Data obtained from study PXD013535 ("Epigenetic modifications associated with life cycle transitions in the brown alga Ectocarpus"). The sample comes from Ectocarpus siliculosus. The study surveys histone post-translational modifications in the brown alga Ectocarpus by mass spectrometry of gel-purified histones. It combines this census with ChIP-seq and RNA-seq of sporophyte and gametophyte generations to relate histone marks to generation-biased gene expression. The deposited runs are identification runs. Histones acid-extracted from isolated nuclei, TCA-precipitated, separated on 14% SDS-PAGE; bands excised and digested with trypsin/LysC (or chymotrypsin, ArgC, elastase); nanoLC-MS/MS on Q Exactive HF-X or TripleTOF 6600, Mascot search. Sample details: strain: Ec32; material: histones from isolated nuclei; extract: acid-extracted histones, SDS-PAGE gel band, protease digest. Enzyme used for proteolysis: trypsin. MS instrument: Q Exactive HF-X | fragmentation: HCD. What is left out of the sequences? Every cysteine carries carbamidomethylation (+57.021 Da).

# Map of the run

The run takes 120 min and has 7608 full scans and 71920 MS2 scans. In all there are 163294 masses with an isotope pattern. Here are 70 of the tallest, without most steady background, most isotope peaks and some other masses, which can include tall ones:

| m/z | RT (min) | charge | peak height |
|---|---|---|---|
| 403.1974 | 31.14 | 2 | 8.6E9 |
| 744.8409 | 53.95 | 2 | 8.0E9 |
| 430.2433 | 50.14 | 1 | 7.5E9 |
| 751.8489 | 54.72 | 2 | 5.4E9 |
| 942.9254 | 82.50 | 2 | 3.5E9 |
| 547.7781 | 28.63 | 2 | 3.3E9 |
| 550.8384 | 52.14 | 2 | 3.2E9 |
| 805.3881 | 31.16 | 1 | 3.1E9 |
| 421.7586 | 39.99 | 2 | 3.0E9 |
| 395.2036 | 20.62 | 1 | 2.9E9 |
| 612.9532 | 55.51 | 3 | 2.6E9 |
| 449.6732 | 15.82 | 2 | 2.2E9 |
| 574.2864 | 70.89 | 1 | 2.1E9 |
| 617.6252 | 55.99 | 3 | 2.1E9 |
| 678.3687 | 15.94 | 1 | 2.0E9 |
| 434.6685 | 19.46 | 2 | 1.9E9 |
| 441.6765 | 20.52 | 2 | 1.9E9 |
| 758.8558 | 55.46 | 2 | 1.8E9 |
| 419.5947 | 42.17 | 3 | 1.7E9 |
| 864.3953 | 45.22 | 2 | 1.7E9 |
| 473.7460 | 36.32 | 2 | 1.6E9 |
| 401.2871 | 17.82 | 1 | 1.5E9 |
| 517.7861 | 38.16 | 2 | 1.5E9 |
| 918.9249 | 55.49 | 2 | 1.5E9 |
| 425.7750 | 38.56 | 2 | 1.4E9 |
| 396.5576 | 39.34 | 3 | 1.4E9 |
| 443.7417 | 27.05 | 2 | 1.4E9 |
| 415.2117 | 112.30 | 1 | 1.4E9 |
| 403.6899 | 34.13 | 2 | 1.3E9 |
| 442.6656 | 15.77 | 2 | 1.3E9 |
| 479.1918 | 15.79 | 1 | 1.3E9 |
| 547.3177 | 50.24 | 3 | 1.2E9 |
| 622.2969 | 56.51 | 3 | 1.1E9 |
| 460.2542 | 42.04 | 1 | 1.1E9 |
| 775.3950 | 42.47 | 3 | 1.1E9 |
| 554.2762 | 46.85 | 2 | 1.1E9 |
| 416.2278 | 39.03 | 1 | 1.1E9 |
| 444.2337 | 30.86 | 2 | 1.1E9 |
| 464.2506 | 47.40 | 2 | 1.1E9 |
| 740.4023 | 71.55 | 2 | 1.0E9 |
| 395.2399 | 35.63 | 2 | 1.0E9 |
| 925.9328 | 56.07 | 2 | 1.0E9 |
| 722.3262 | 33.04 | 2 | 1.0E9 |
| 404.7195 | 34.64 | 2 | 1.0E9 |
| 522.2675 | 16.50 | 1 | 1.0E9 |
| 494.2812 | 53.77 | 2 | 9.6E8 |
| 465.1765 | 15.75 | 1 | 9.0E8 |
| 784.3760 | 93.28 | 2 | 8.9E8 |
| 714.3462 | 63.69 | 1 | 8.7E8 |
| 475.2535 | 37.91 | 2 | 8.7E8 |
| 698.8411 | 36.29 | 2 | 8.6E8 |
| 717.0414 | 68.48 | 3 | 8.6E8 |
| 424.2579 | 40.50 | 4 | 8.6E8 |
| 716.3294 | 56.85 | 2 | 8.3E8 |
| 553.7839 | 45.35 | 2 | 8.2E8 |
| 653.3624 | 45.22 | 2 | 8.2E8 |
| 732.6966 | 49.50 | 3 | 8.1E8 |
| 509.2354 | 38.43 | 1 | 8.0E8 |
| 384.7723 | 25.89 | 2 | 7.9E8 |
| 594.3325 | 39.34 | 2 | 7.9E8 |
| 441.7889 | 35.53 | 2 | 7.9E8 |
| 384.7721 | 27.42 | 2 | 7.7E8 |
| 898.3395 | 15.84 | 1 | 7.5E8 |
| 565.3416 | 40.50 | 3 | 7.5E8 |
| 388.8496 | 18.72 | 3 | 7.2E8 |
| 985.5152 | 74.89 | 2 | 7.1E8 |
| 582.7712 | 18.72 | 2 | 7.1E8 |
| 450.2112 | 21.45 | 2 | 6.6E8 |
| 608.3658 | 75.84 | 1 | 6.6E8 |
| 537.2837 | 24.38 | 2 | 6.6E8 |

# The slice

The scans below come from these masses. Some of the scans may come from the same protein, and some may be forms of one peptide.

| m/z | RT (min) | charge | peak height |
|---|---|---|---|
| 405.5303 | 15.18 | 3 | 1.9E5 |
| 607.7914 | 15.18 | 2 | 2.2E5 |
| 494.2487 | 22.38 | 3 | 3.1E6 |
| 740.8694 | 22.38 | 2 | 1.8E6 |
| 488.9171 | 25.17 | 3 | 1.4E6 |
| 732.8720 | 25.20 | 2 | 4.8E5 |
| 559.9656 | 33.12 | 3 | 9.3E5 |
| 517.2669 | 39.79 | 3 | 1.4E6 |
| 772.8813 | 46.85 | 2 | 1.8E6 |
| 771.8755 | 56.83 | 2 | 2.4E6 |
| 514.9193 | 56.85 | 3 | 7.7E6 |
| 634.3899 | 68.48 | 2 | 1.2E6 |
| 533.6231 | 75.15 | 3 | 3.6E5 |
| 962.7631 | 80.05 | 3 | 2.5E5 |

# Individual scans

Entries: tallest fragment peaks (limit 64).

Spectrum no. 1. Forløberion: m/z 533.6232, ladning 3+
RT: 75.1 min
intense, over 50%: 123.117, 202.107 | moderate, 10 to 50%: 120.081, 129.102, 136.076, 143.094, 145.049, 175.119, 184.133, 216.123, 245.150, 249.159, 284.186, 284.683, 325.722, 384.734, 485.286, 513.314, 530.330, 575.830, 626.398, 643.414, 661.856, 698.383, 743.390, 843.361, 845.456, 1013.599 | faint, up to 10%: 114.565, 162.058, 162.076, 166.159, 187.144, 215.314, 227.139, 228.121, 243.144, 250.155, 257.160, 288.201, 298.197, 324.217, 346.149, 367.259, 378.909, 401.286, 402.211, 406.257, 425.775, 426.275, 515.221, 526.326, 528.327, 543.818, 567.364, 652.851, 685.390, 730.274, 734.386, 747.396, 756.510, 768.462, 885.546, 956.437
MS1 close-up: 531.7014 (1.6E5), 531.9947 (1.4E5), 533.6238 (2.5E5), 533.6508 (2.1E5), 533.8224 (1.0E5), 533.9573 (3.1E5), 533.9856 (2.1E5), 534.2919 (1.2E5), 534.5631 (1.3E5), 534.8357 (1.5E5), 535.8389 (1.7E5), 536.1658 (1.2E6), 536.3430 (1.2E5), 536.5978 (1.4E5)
Top hit: IYGDHGAEILELLR
Confidence: high, 99%
Protein: Histone deacetylase interacting domain-containing protein (Esi_0042_0060, D7G0X2)
Identified fragments:
Imm-Y 136.076
y1 175.119
a2 249.159
y4-NH3^2 257.160
y2 288.201
y3 401.286
y4 530.330
y10^2 575.830
y5 643.414
y12-H2O^2 652.851
y12^2 661.856
y13-H2O^2 734.386
y13^2 743.390
b8 843.361
y7 885.546
b9 956.437
y9 1013.599

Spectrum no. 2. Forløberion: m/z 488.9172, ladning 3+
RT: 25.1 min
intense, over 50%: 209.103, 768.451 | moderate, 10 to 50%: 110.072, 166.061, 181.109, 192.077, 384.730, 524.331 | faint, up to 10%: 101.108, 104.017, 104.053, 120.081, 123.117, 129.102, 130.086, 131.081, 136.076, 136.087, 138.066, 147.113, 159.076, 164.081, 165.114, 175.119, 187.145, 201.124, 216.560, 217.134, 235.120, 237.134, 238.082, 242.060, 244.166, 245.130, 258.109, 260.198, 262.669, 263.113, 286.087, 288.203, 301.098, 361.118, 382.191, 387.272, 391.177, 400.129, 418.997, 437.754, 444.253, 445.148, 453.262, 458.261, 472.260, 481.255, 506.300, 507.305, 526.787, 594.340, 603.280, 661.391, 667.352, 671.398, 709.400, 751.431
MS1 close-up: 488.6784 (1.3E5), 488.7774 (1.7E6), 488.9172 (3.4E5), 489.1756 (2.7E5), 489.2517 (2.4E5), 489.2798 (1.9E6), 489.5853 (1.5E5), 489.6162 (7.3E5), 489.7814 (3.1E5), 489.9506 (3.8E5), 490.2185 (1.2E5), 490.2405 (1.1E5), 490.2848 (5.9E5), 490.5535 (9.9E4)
Top hit: MSEKDSREEILK
Confidence: fairly high, 90%
Protein: Centrin (Centrin, D8LDH9)
Identified fragments:
Imm-K 101.108
Imm-M 104.053
y1-H2O 129.102
y1-NH3 130.086
y1 147.113
y3^2 187.145
y2 260.198
y7^2 437.754
b10^2 603.280
y11^2 667.352
Probably co-isolated: AHPFHVLR (2+), giving y1 175.119, b2 209.103, y2 288.203, y3 387.272, y4 524.331, y5 671.398, y6 768.451

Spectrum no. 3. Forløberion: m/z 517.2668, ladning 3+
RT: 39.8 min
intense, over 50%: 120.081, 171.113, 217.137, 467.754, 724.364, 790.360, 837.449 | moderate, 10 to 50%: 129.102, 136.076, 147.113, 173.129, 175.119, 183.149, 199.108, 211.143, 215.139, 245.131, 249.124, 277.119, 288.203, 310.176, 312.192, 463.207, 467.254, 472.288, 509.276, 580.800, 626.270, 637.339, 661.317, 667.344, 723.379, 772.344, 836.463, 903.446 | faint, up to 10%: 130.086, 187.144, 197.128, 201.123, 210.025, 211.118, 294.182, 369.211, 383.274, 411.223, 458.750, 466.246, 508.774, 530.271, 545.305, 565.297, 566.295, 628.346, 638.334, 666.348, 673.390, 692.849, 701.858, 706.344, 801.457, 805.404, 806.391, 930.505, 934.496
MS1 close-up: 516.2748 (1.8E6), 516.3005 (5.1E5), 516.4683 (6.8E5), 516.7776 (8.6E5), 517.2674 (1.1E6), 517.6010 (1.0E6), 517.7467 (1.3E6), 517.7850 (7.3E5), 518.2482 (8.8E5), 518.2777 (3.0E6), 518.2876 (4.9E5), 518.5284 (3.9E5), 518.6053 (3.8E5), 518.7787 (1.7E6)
Top hit: FELTEEQKQEIR
Confidence: high, 99%
Protein: Centrin (Centrin, D8LDH9)
Identified fragments:
Imm-F 120.081
y1 175.119
a2 249.124
b2 277.119
y2 288.203
y8^2 530.271
y4 545.305
y9^2 580.800
y10-H2O^2 628.346
y10^2 637.339
y5 673.390
y11-H2O^2 692.849
y11^2 701.858
y6 801.457
y7 930.505
Probably co-isolated: MLESYTYK (2+), giving y1 147.113, b2 245.131, y2 310.176, y3 411.223, y5 661.317, y6 790.360, y7 903.446

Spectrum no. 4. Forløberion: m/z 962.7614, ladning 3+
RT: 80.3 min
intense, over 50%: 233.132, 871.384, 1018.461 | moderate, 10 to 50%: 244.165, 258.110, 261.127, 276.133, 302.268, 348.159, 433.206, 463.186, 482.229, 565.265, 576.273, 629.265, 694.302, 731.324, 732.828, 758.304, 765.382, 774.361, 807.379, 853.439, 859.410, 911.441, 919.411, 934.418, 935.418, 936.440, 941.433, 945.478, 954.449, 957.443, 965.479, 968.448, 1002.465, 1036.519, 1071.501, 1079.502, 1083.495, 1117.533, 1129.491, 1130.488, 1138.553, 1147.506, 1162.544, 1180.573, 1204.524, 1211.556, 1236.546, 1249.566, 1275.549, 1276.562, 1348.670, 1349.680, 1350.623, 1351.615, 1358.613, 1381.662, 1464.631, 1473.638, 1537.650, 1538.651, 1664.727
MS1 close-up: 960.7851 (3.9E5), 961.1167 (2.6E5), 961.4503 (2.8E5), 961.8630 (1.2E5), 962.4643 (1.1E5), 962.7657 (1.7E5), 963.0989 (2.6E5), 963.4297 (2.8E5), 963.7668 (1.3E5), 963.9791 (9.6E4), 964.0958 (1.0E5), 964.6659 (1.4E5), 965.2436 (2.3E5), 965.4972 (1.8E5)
Top hit: M[Oxidation]ISDIDKDGSGTIDFQEFLEMM[Dioxidation]TSK
Confidence: low, 50%
Lower-ranked matches: M[Oxidation]ISDIDKDGSGTIDFQEFLEM[Dioxidation]MTSK - very low, 35%
The fragments leave the site open.
Protein: Centrin (Centrin, D8LDH9)
Identified fragments for the leading candidate:
a2 233.132
internal QE 258.110
b2 261.127
internal FQ 276.133
b3 348.159
b4 463.186
b5 576.273
y5 629.265
b14^2 732.828
y6 758.304
y7 871.384
b8 934.418
p-CH4SO^3 941.433
y8 1018.461
b11-CH4SO 1071.501
b20^2 1129.491
y9-NH3 1130.488
y9 1147.506
b12 1236.546
y10 1275.549
b22^2 1276.562
b14 1464.631
y12 1537.650
y12 isotope 1538.651

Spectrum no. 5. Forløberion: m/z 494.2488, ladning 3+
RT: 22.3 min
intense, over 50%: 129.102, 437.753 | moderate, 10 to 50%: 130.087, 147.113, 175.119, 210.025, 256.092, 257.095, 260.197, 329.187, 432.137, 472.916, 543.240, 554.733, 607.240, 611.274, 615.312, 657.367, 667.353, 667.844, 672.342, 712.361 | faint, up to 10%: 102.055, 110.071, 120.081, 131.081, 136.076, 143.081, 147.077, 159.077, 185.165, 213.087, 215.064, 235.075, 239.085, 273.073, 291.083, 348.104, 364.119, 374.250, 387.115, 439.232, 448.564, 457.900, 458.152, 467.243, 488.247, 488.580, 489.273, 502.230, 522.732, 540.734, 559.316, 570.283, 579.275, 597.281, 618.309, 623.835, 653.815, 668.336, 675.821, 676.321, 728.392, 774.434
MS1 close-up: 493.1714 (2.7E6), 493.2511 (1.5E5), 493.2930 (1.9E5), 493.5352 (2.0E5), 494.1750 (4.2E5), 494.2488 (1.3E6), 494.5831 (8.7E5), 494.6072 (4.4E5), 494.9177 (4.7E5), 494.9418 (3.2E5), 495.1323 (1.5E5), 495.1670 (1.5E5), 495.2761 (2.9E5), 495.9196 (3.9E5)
Relative to scan 2, the neutral mass is about 15.99 Da heavier. The peaks in common include scan 2's y1, y2, y7^2 and y11^2. Moved by the same mass, divided by the ion's charge: that scan's b10^2 to 611.274.
Top hit: M[Oxidation]SEKDSREEILK
Confidence: high, 99%
Protein: Centrin (Centrin, D8LDH9)
Identified fragments:
Imm-E 102.055
y1-H2O 129.102
y1-NH3 130.087
y1 147.113
b2 235.075
y2 260.197
b3 364.119
y7^2 437.753
p-CH4SO^3 472.916
p-H2O^3 488.247
p-H2O^3 isotope 488.580
internal SREE 502.230
b5-CH4SO 543.240
b9^2 554.733
y9^2 559.316
b5 607.240
b10^2 611.274
y10^2 623.835
y11^2 667.353

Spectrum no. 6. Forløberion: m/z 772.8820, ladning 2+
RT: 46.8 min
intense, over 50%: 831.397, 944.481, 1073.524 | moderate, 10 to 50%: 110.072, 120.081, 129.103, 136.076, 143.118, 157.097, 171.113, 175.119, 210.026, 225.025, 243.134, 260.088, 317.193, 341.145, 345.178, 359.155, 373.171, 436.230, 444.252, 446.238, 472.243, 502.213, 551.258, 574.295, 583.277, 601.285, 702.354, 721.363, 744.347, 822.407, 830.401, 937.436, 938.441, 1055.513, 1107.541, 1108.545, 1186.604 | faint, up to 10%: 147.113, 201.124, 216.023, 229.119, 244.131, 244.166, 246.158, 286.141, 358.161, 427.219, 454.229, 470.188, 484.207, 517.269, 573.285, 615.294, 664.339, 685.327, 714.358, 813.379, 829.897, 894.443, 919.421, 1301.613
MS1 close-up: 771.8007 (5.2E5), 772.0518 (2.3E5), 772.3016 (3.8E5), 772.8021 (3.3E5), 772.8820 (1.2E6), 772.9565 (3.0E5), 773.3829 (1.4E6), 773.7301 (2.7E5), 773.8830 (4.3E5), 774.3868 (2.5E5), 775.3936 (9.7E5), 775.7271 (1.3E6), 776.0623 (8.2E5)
Top hit: VGSDLEIEQGAEAAR
Confidence: high, 99%
Protein: Translation Initiation Inhibitor (Esi_0141_0010, D8LF39)
Identified fragments:
a2 129.103
b2 157.097
y1 175.119
internal DL-CO 201.124
internal DL 229.119
internal LE 243.134
b3 244.131
y2 246.158
internal GSD 260.088
y3 317.193
b4-H2O 341.145
internal DLE 358.161
b4 359.155
internal GSDL 373.171
y4 446.238
b5-H2O 454.229
b5 472.243
y5 517.269
a6 573.285
y6 574.295
b6-H2O 583.277
b6 601.285
y7-NH3 685.327
y7 702.354
b7 714.358
y8-H2O 813.379
y8 831.397
y9 944.481
y10-H2O 1055.513
y10 1073.524
y11 1186.604
y12 1301.613

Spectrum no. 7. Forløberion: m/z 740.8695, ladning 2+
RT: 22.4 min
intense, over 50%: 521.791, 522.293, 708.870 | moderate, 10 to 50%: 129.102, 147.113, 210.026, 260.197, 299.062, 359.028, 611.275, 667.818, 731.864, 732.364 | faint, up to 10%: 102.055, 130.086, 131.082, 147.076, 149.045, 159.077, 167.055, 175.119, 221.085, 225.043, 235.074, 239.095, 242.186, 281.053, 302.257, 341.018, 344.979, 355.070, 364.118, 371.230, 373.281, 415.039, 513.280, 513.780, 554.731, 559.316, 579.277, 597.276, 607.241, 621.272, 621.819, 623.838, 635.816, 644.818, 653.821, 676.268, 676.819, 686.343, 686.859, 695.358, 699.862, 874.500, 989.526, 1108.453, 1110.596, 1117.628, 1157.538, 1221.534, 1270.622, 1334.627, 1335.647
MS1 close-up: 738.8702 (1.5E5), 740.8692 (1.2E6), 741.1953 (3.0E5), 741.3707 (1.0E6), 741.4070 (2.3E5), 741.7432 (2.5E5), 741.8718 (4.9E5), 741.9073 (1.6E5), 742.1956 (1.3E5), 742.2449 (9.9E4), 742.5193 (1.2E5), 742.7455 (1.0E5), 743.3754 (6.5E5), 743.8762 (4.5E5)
The same neutral mass as scan 5, at another charge and at about the same time. Recurring here: that scan's b3, b5, b9^2, b10^2, y1, y2, y9^2 and y10^2.
Top hit: M[Oxidation]SEKDSREEILK
Confidence: high, 99%
Protein: Centrin (Centrin, D8LDH9)
Identified fragments:
Imm-E 102.055
y1-H2O 129.102
y1-NH3 130.086
y1 147.113
b2 235.074
y2-H2O 242.186
y2 260.197
b3 364.118
y3 373.281
b9^2 554.731
y9^2 559.316
b5 607.241
b10^2 611.275
y10^2 623.838
b11^2 667.818
b6-H2O 676.268
p-CH4SO^2 708.870
p-H2O^2 731.864
p-NH3^2 732.364
y7 874.500
y8 989.526
b9 1108.453
y9 1117.628
b10-CH4SO 1157.538
b10 1221.534
b11-CH4SO 1270.622
b11 1334.627

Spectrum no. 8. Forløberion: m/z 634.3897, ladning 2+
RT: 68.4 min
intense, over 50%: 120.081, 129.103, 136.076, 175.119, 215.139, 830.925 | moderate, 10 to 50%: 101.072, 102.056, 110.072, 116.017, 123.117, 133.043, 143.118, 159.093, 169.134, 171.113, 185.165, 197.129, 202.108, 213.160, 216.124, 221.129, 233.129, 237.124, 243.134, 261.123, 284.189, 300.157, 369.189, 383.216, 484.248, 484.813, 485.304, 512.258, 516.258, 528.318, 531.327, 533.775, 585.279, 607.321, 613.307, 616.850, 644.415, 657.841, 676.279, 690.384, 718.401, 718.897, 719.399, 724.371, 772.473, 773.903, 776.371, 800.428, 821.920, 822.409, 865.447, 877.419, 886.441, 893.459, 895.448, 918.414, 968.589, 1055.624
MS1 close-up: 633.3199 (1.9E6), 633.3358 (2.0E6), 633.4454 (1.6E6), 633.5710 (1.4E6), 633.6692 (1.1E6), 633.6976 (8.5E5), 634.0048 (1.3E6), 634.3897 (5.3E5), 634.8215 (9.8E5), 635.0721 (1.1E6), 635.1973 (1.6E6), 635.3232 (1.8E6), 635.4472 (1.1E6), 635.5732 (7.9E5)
Top hit: VLSPVQLAAITR
Confidence: fairly high, 90%
Protein: Histone deacetylase interacting domain-containing protein (Esi_0042_0060, D7G0X2)
Identified fragments:
Imm-Q 101.072
y1 175.119
a2 185.165
b2 213.160
y10^2 528.318
y5 531.327
y6 644.415
y7 772.473
y9 968.589
y10 1055.624

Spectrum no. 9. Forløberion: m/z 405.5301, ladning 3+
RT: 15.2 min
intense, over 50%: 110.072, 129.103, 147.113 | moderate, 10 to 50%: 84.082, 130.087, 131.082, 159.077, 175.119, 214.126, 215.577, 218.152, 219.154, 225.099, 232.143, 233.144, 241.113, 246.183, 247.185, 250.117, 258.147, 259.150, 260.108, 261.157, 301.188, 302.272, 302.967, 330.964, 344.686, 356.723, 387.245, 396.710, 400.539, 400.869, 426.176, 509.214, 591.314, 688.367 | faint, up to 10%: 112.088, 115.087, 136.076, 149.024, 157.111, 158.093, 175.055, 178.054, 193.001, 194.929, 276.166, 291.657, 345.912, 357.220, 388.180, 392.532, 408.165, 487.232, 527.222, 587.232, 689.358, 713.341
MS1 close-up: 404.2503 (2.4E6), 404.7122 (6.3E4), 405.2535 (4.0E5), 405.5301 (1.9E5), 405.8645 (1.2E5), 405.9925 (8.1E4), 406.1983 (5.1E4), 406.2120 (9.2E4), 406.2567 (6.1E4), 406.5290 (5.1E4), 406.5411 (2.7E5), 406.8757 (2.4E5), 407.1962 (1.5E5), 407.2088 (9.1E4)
Top hit: HSSNTPSDKNK
Confidence: high, 99%
Protein: Histone deacetylase interacting domain-containing protein (Esi_0042_0060, D7G0X2)
Identified fragments:
Imm-K-NH3 84.082
Imm-H 110.072
y1-H2O 129.103
y1-NH3 130.087
y2^2 131.082
y1 147.113
b2 225.099
y2 261.157
y6^2 344.686
b4-H2O 408.165
b4 426.176
y9-NH3^2 487.232
b5-H2O 509.214
b5 527.222
y5 591.314
y6 688.367

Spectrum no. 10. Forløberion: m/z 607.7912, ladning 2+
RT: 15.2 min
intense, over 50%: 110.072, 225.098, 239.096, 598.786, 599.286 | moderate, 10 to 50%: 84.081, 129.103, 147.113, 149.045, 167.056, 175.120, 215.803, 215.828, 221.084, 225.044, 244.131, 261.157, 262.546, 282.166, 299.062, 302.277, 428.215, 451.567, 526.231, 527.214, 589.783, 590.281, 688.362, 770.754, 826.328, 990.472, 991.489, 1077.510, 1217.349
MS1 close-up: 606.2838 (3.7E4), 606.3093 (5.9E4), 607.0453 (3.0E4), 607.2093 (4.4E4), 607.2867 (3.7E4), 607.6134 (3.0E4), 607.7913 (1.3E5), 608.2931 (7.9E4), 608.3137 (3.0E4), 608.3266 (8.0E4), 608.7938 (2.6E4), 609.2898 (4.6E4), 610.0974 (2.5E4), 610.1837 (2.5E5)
Same neutral mass as scan 9, at another charge and at about the same time. Shared peaks include that scan's b2, b5, y1, y2 and y6.
Top hit: HSSNTPSDKNK
Confidence: high, 99%
Protein: Histone deacetylase interacting domain-containing protein (Esi_0042_0060, D7G0X2)
Identified fragments:
Imm-K-NH3 84.081
Imm-H 110.072
y1-H2O 129.103
y1 147.113
b2 225.098
y2-NH3 244.131
y2 261.157
internal PSDK 428.215
b10-NH3^2 526.231
b5 527.214
p-H2O^2 598.786
p-NH3^2 599.286
y6 688.362
b8 826.328
y9 990.472
y10 1077.510

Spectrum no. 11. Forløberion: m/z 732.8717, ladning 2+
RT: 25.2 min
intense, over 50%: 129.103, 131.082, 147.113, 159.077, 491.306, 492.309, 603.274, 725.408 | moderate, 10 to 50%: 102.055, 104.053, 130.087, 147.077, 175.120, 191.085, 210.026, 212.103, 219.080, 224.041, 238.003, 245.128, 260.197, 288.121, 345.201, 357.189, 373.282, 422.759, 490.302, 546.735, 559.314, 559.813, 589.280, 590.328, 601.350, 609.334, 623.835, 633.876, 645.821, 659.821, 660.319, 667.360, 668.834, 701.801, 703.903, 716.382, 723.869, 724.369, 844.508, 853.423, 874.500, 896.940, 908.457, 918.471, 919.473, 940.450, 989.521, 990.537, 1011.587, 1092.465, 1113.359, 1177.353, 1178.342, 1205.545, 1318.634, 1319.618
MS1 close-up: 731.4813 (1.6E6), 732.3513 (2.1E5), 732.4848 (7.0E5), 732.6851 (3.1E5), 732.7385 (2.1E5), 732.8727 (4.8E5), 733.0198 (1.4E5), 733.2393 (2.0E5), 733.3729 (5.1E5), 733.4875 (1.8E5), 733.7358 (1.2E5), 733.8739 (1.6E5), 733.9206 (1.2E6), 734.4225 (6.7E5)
Same neutral mass as scan 2, in a different charge state and at about the same time. The peaks in common include scan 2's b10^2, y1, y2 and y11^2.
Top hit: MSEKDSREEILK
Confidence: high, 99%
Protein: Centrin (Centrin, D8LDH9)
Identified fragments:
Imm-E 102.055
Imm-M 104.053
y1-H2O 129.103
y1-NH3 130.087
y1 147.113
a2 191.085
b2 219.080
y2 260.197
y3 373.282
b9^2 546.735
y9^2 559.314
y9^2 isotope 559.813
b10^2 603.274
y10^2 623.835
b11^2 659.821
b11^2 isotope 660.319
y11^2 667.360
p-H2O^2 723.869
p-NH3^2 724.369
y7 874.500
y8 989.521
b9 1092.465
b10 1205.545
b11 1318.634

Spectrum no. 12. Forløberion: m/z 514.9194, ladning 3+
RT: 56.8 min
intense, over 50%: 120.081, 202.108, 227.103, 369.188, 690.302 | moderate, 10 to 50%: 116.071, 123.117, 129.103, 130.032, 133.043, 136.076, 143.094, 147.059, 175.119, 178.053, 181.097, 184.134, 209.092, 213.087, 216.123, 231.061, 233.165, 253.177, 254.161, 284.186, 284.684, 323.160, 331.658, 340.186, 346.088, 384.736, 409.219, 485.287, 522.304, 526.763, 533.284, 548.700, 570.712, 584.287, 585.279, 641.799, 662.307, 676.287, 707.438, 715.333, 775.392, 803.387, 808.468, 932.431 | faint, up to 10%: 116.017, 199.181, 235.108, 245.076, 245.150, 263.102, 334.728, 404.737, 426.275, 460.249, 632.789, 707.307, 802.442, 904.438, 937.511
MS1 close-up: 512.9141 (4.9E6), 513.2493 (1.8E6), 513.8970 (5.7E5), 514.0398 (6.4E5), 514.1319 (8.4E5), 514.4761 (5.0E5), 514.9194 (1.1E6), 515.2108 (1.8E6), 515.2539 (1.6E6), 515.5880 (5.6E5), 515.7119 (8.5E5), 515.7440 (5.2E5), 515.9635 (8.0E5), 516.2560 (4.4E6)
Top hit: LFDDDETGKISFR
Confidence: high, 99%
Protein: Centrin (Centrin, D8LDH9)
Identified fragments:
Imm-F 120.081
y1 175.119
a2 233.165
internal DDD 346.088
y7^2 404.737
y3 409.219
y8-H2O^2 460.249
y4 522.304
y10^2 584.287
y11-H2O^2 632.789
y11^2 641.799
y12^2 715.333
y7 808.468
y8 937.511

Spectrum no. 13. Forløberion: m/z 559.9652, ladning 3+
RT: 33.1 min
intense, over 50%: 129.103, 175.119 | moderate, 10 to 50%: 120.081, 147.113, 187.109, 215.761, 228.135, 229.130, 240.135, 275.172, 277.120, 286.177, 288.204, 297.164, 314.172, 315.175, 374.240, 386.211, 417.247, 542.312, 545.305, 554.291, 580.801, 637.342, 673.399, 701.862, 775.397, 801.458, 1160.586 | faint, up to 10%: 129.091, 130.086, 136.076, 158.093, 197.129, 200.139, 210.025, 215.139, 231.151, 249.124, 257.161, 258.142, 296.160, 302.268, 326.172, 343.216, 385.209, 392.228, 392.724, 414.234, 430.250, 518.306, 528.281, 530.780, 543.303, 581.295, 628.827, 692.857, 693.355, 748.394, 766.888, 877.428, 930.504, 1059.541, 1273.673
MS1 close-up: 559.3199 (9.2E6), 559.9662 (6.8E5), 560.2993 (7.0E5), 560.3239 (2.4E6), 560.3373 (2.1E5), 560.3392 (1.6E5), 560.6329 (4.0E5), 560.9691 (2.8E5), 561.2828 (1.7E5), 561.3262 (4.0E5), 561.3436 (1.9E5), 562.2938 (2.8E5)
Against scan 3, the neutral mass is about 128.10 Da heavier. Shared peaks include that scan's y2, y4, y5, y6, y7, y9^2, y10^2 and y11^2.
Top hit: KFELTEEQKQEIR
Confidence: high, 99%
Protein: Centrin (Centrin, D8LDH9)
Identified fragments:
Imm-F 120.081
y1-NH3 158.093
y1 175.119
internal LT-H2O 197.129
internal LT 215.139
internal FE-CO 249.124
internal QK 257.161
internal FE 277.120
y2 288.204
y6-H2O^2 392.228
y6-NH3^2 392.724
y3 417.247
y4-NH3 528.281
y4 545.305
p-NH3^3 554.291
y9^2 580.801
y10-NH3^2 628.827
y10^2 637.342
y5 673.399
y11-H2O^2 692.857
y11-NH3^2 693.355
y11^2 701.862
b6 748.394
y12-NH3^2 766.888
y12^2 775.397
y6 801.458
b7 877.428
y7 930.504
y8 1059.541
y9 1160.586
y10 1273.673

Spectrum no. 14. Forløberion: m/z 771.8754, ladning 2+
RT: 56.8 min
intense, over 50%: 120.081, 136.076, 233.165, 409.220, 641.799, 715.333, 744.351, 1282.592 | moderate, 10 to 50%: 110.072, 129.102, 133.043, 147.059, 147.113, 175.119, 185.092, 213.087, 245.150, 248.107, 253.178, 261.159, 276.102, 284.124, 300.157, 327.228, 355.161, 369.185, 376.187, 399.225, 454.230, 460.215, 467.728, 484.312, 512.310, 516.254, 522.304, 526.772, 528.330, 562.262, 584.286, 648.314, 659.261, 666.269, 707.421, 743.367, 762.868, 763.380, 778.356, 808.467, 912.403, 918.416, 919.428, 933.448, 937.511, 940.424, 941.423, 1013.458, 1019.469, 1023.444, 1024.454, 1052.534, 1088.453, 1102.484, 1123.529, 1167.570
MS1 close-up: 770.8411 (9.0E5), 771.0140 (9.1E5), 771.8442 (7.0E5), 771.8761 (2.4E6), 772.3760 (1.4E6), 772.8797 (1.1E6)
The same neutral mass as scan 12, at another charge and at about the same time. Recurring here: that scan's y1, y3, y4, y7, y8, y10^2, y11^2 and y12^2.
Top hit: LFDDDETGKISFR
Confidence: high, 99%
Protein: Centrin (Centrin, D8LDH9)
Identified fragments:
Imm-F 120.081
y1 175.119
a2 233.165
b2 261.159
b3 376.187
y3 409.220
y4 522.304
y9^2 526.772
y10^2 584.286
y11^2 641.799
y6 707.421
y12^2 715.333
p-H2O^2 762.868
y7 808.467
y8 937.511
y9 1052.534
y10 1167.570
y11 1282.592
Probably co-isolated: DPAAVM[Oxidation]YELAECR (2+), giving b2 213.087, b3 284.124, b4 355.161, b5 454.230, y5 648.314, y7 940.424

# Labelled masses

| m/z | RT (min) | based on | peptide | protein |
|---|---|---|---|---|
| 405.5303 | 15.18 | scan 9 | HSSNTPSDKNK | Histone deacetylase interacting domain-containing protein (D7G0X2) |
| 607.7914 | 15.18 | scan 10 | HSSNTPSDKNK | Histone deacetylase interacting domain-containing protein (D7G0X2) |
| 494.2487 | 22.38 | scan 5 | M[Oxidation]SEKDSREEILK | Centrin |
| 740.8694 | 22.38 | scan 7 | M[Oxidation]SEKDSREEILK | Centrin |
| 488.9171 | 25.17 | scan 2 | MSEKDSREEILK | Centrin |
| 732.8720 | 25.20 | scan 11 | MSEKDSREEILK | Centrin |
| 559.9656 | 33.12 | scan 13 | KFELTEEQKQEIR | Centrin |
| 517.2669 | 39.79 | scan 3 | FELTEEQKQEIR | Centrin |
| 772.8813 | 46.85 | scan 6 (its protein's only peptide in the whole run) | VGSDLEIEQGAEAAR | Translation Initiation Inhibitor (D8LF39) (rests on one peptide) |
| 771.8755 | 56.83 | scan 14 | LFDDDETGKISFR | Centrin |
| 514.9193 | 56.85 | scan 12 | LFDDDETGKISFR | Centrin |
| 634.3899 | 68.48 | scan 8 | VLSPVQLAAITR | Histone deacetylase interacting domain-containing protein (D7G0X2) |
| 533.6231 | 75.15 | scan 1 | IYGDHGAEILELLR | Histone deacetylase interacting domain-containing protein (D7G0X2) |
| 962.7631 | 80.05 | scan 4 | M[Oxidation]ISDIDKDGSGTIDFQEFLEMM[Dioxidation]TSK (site uncertain) | Centrin |

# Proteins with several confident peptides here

- Scans 1, 8, 9 and 10: 3 peptides of Histone deacetylase interacting domain-containing protein (Esi_0042_0060, D7G0X2). These scans cover residues 446-471 and 737-747 of its 1345 residues.
- Scans 2, 3, 4, 5, 7, 11, 12, 13 and 14: 5 peptides of Centrin (Centrin, D8LDH9). These scans cover residues 14-26, 64-100 and 104-116 of its 164 residues.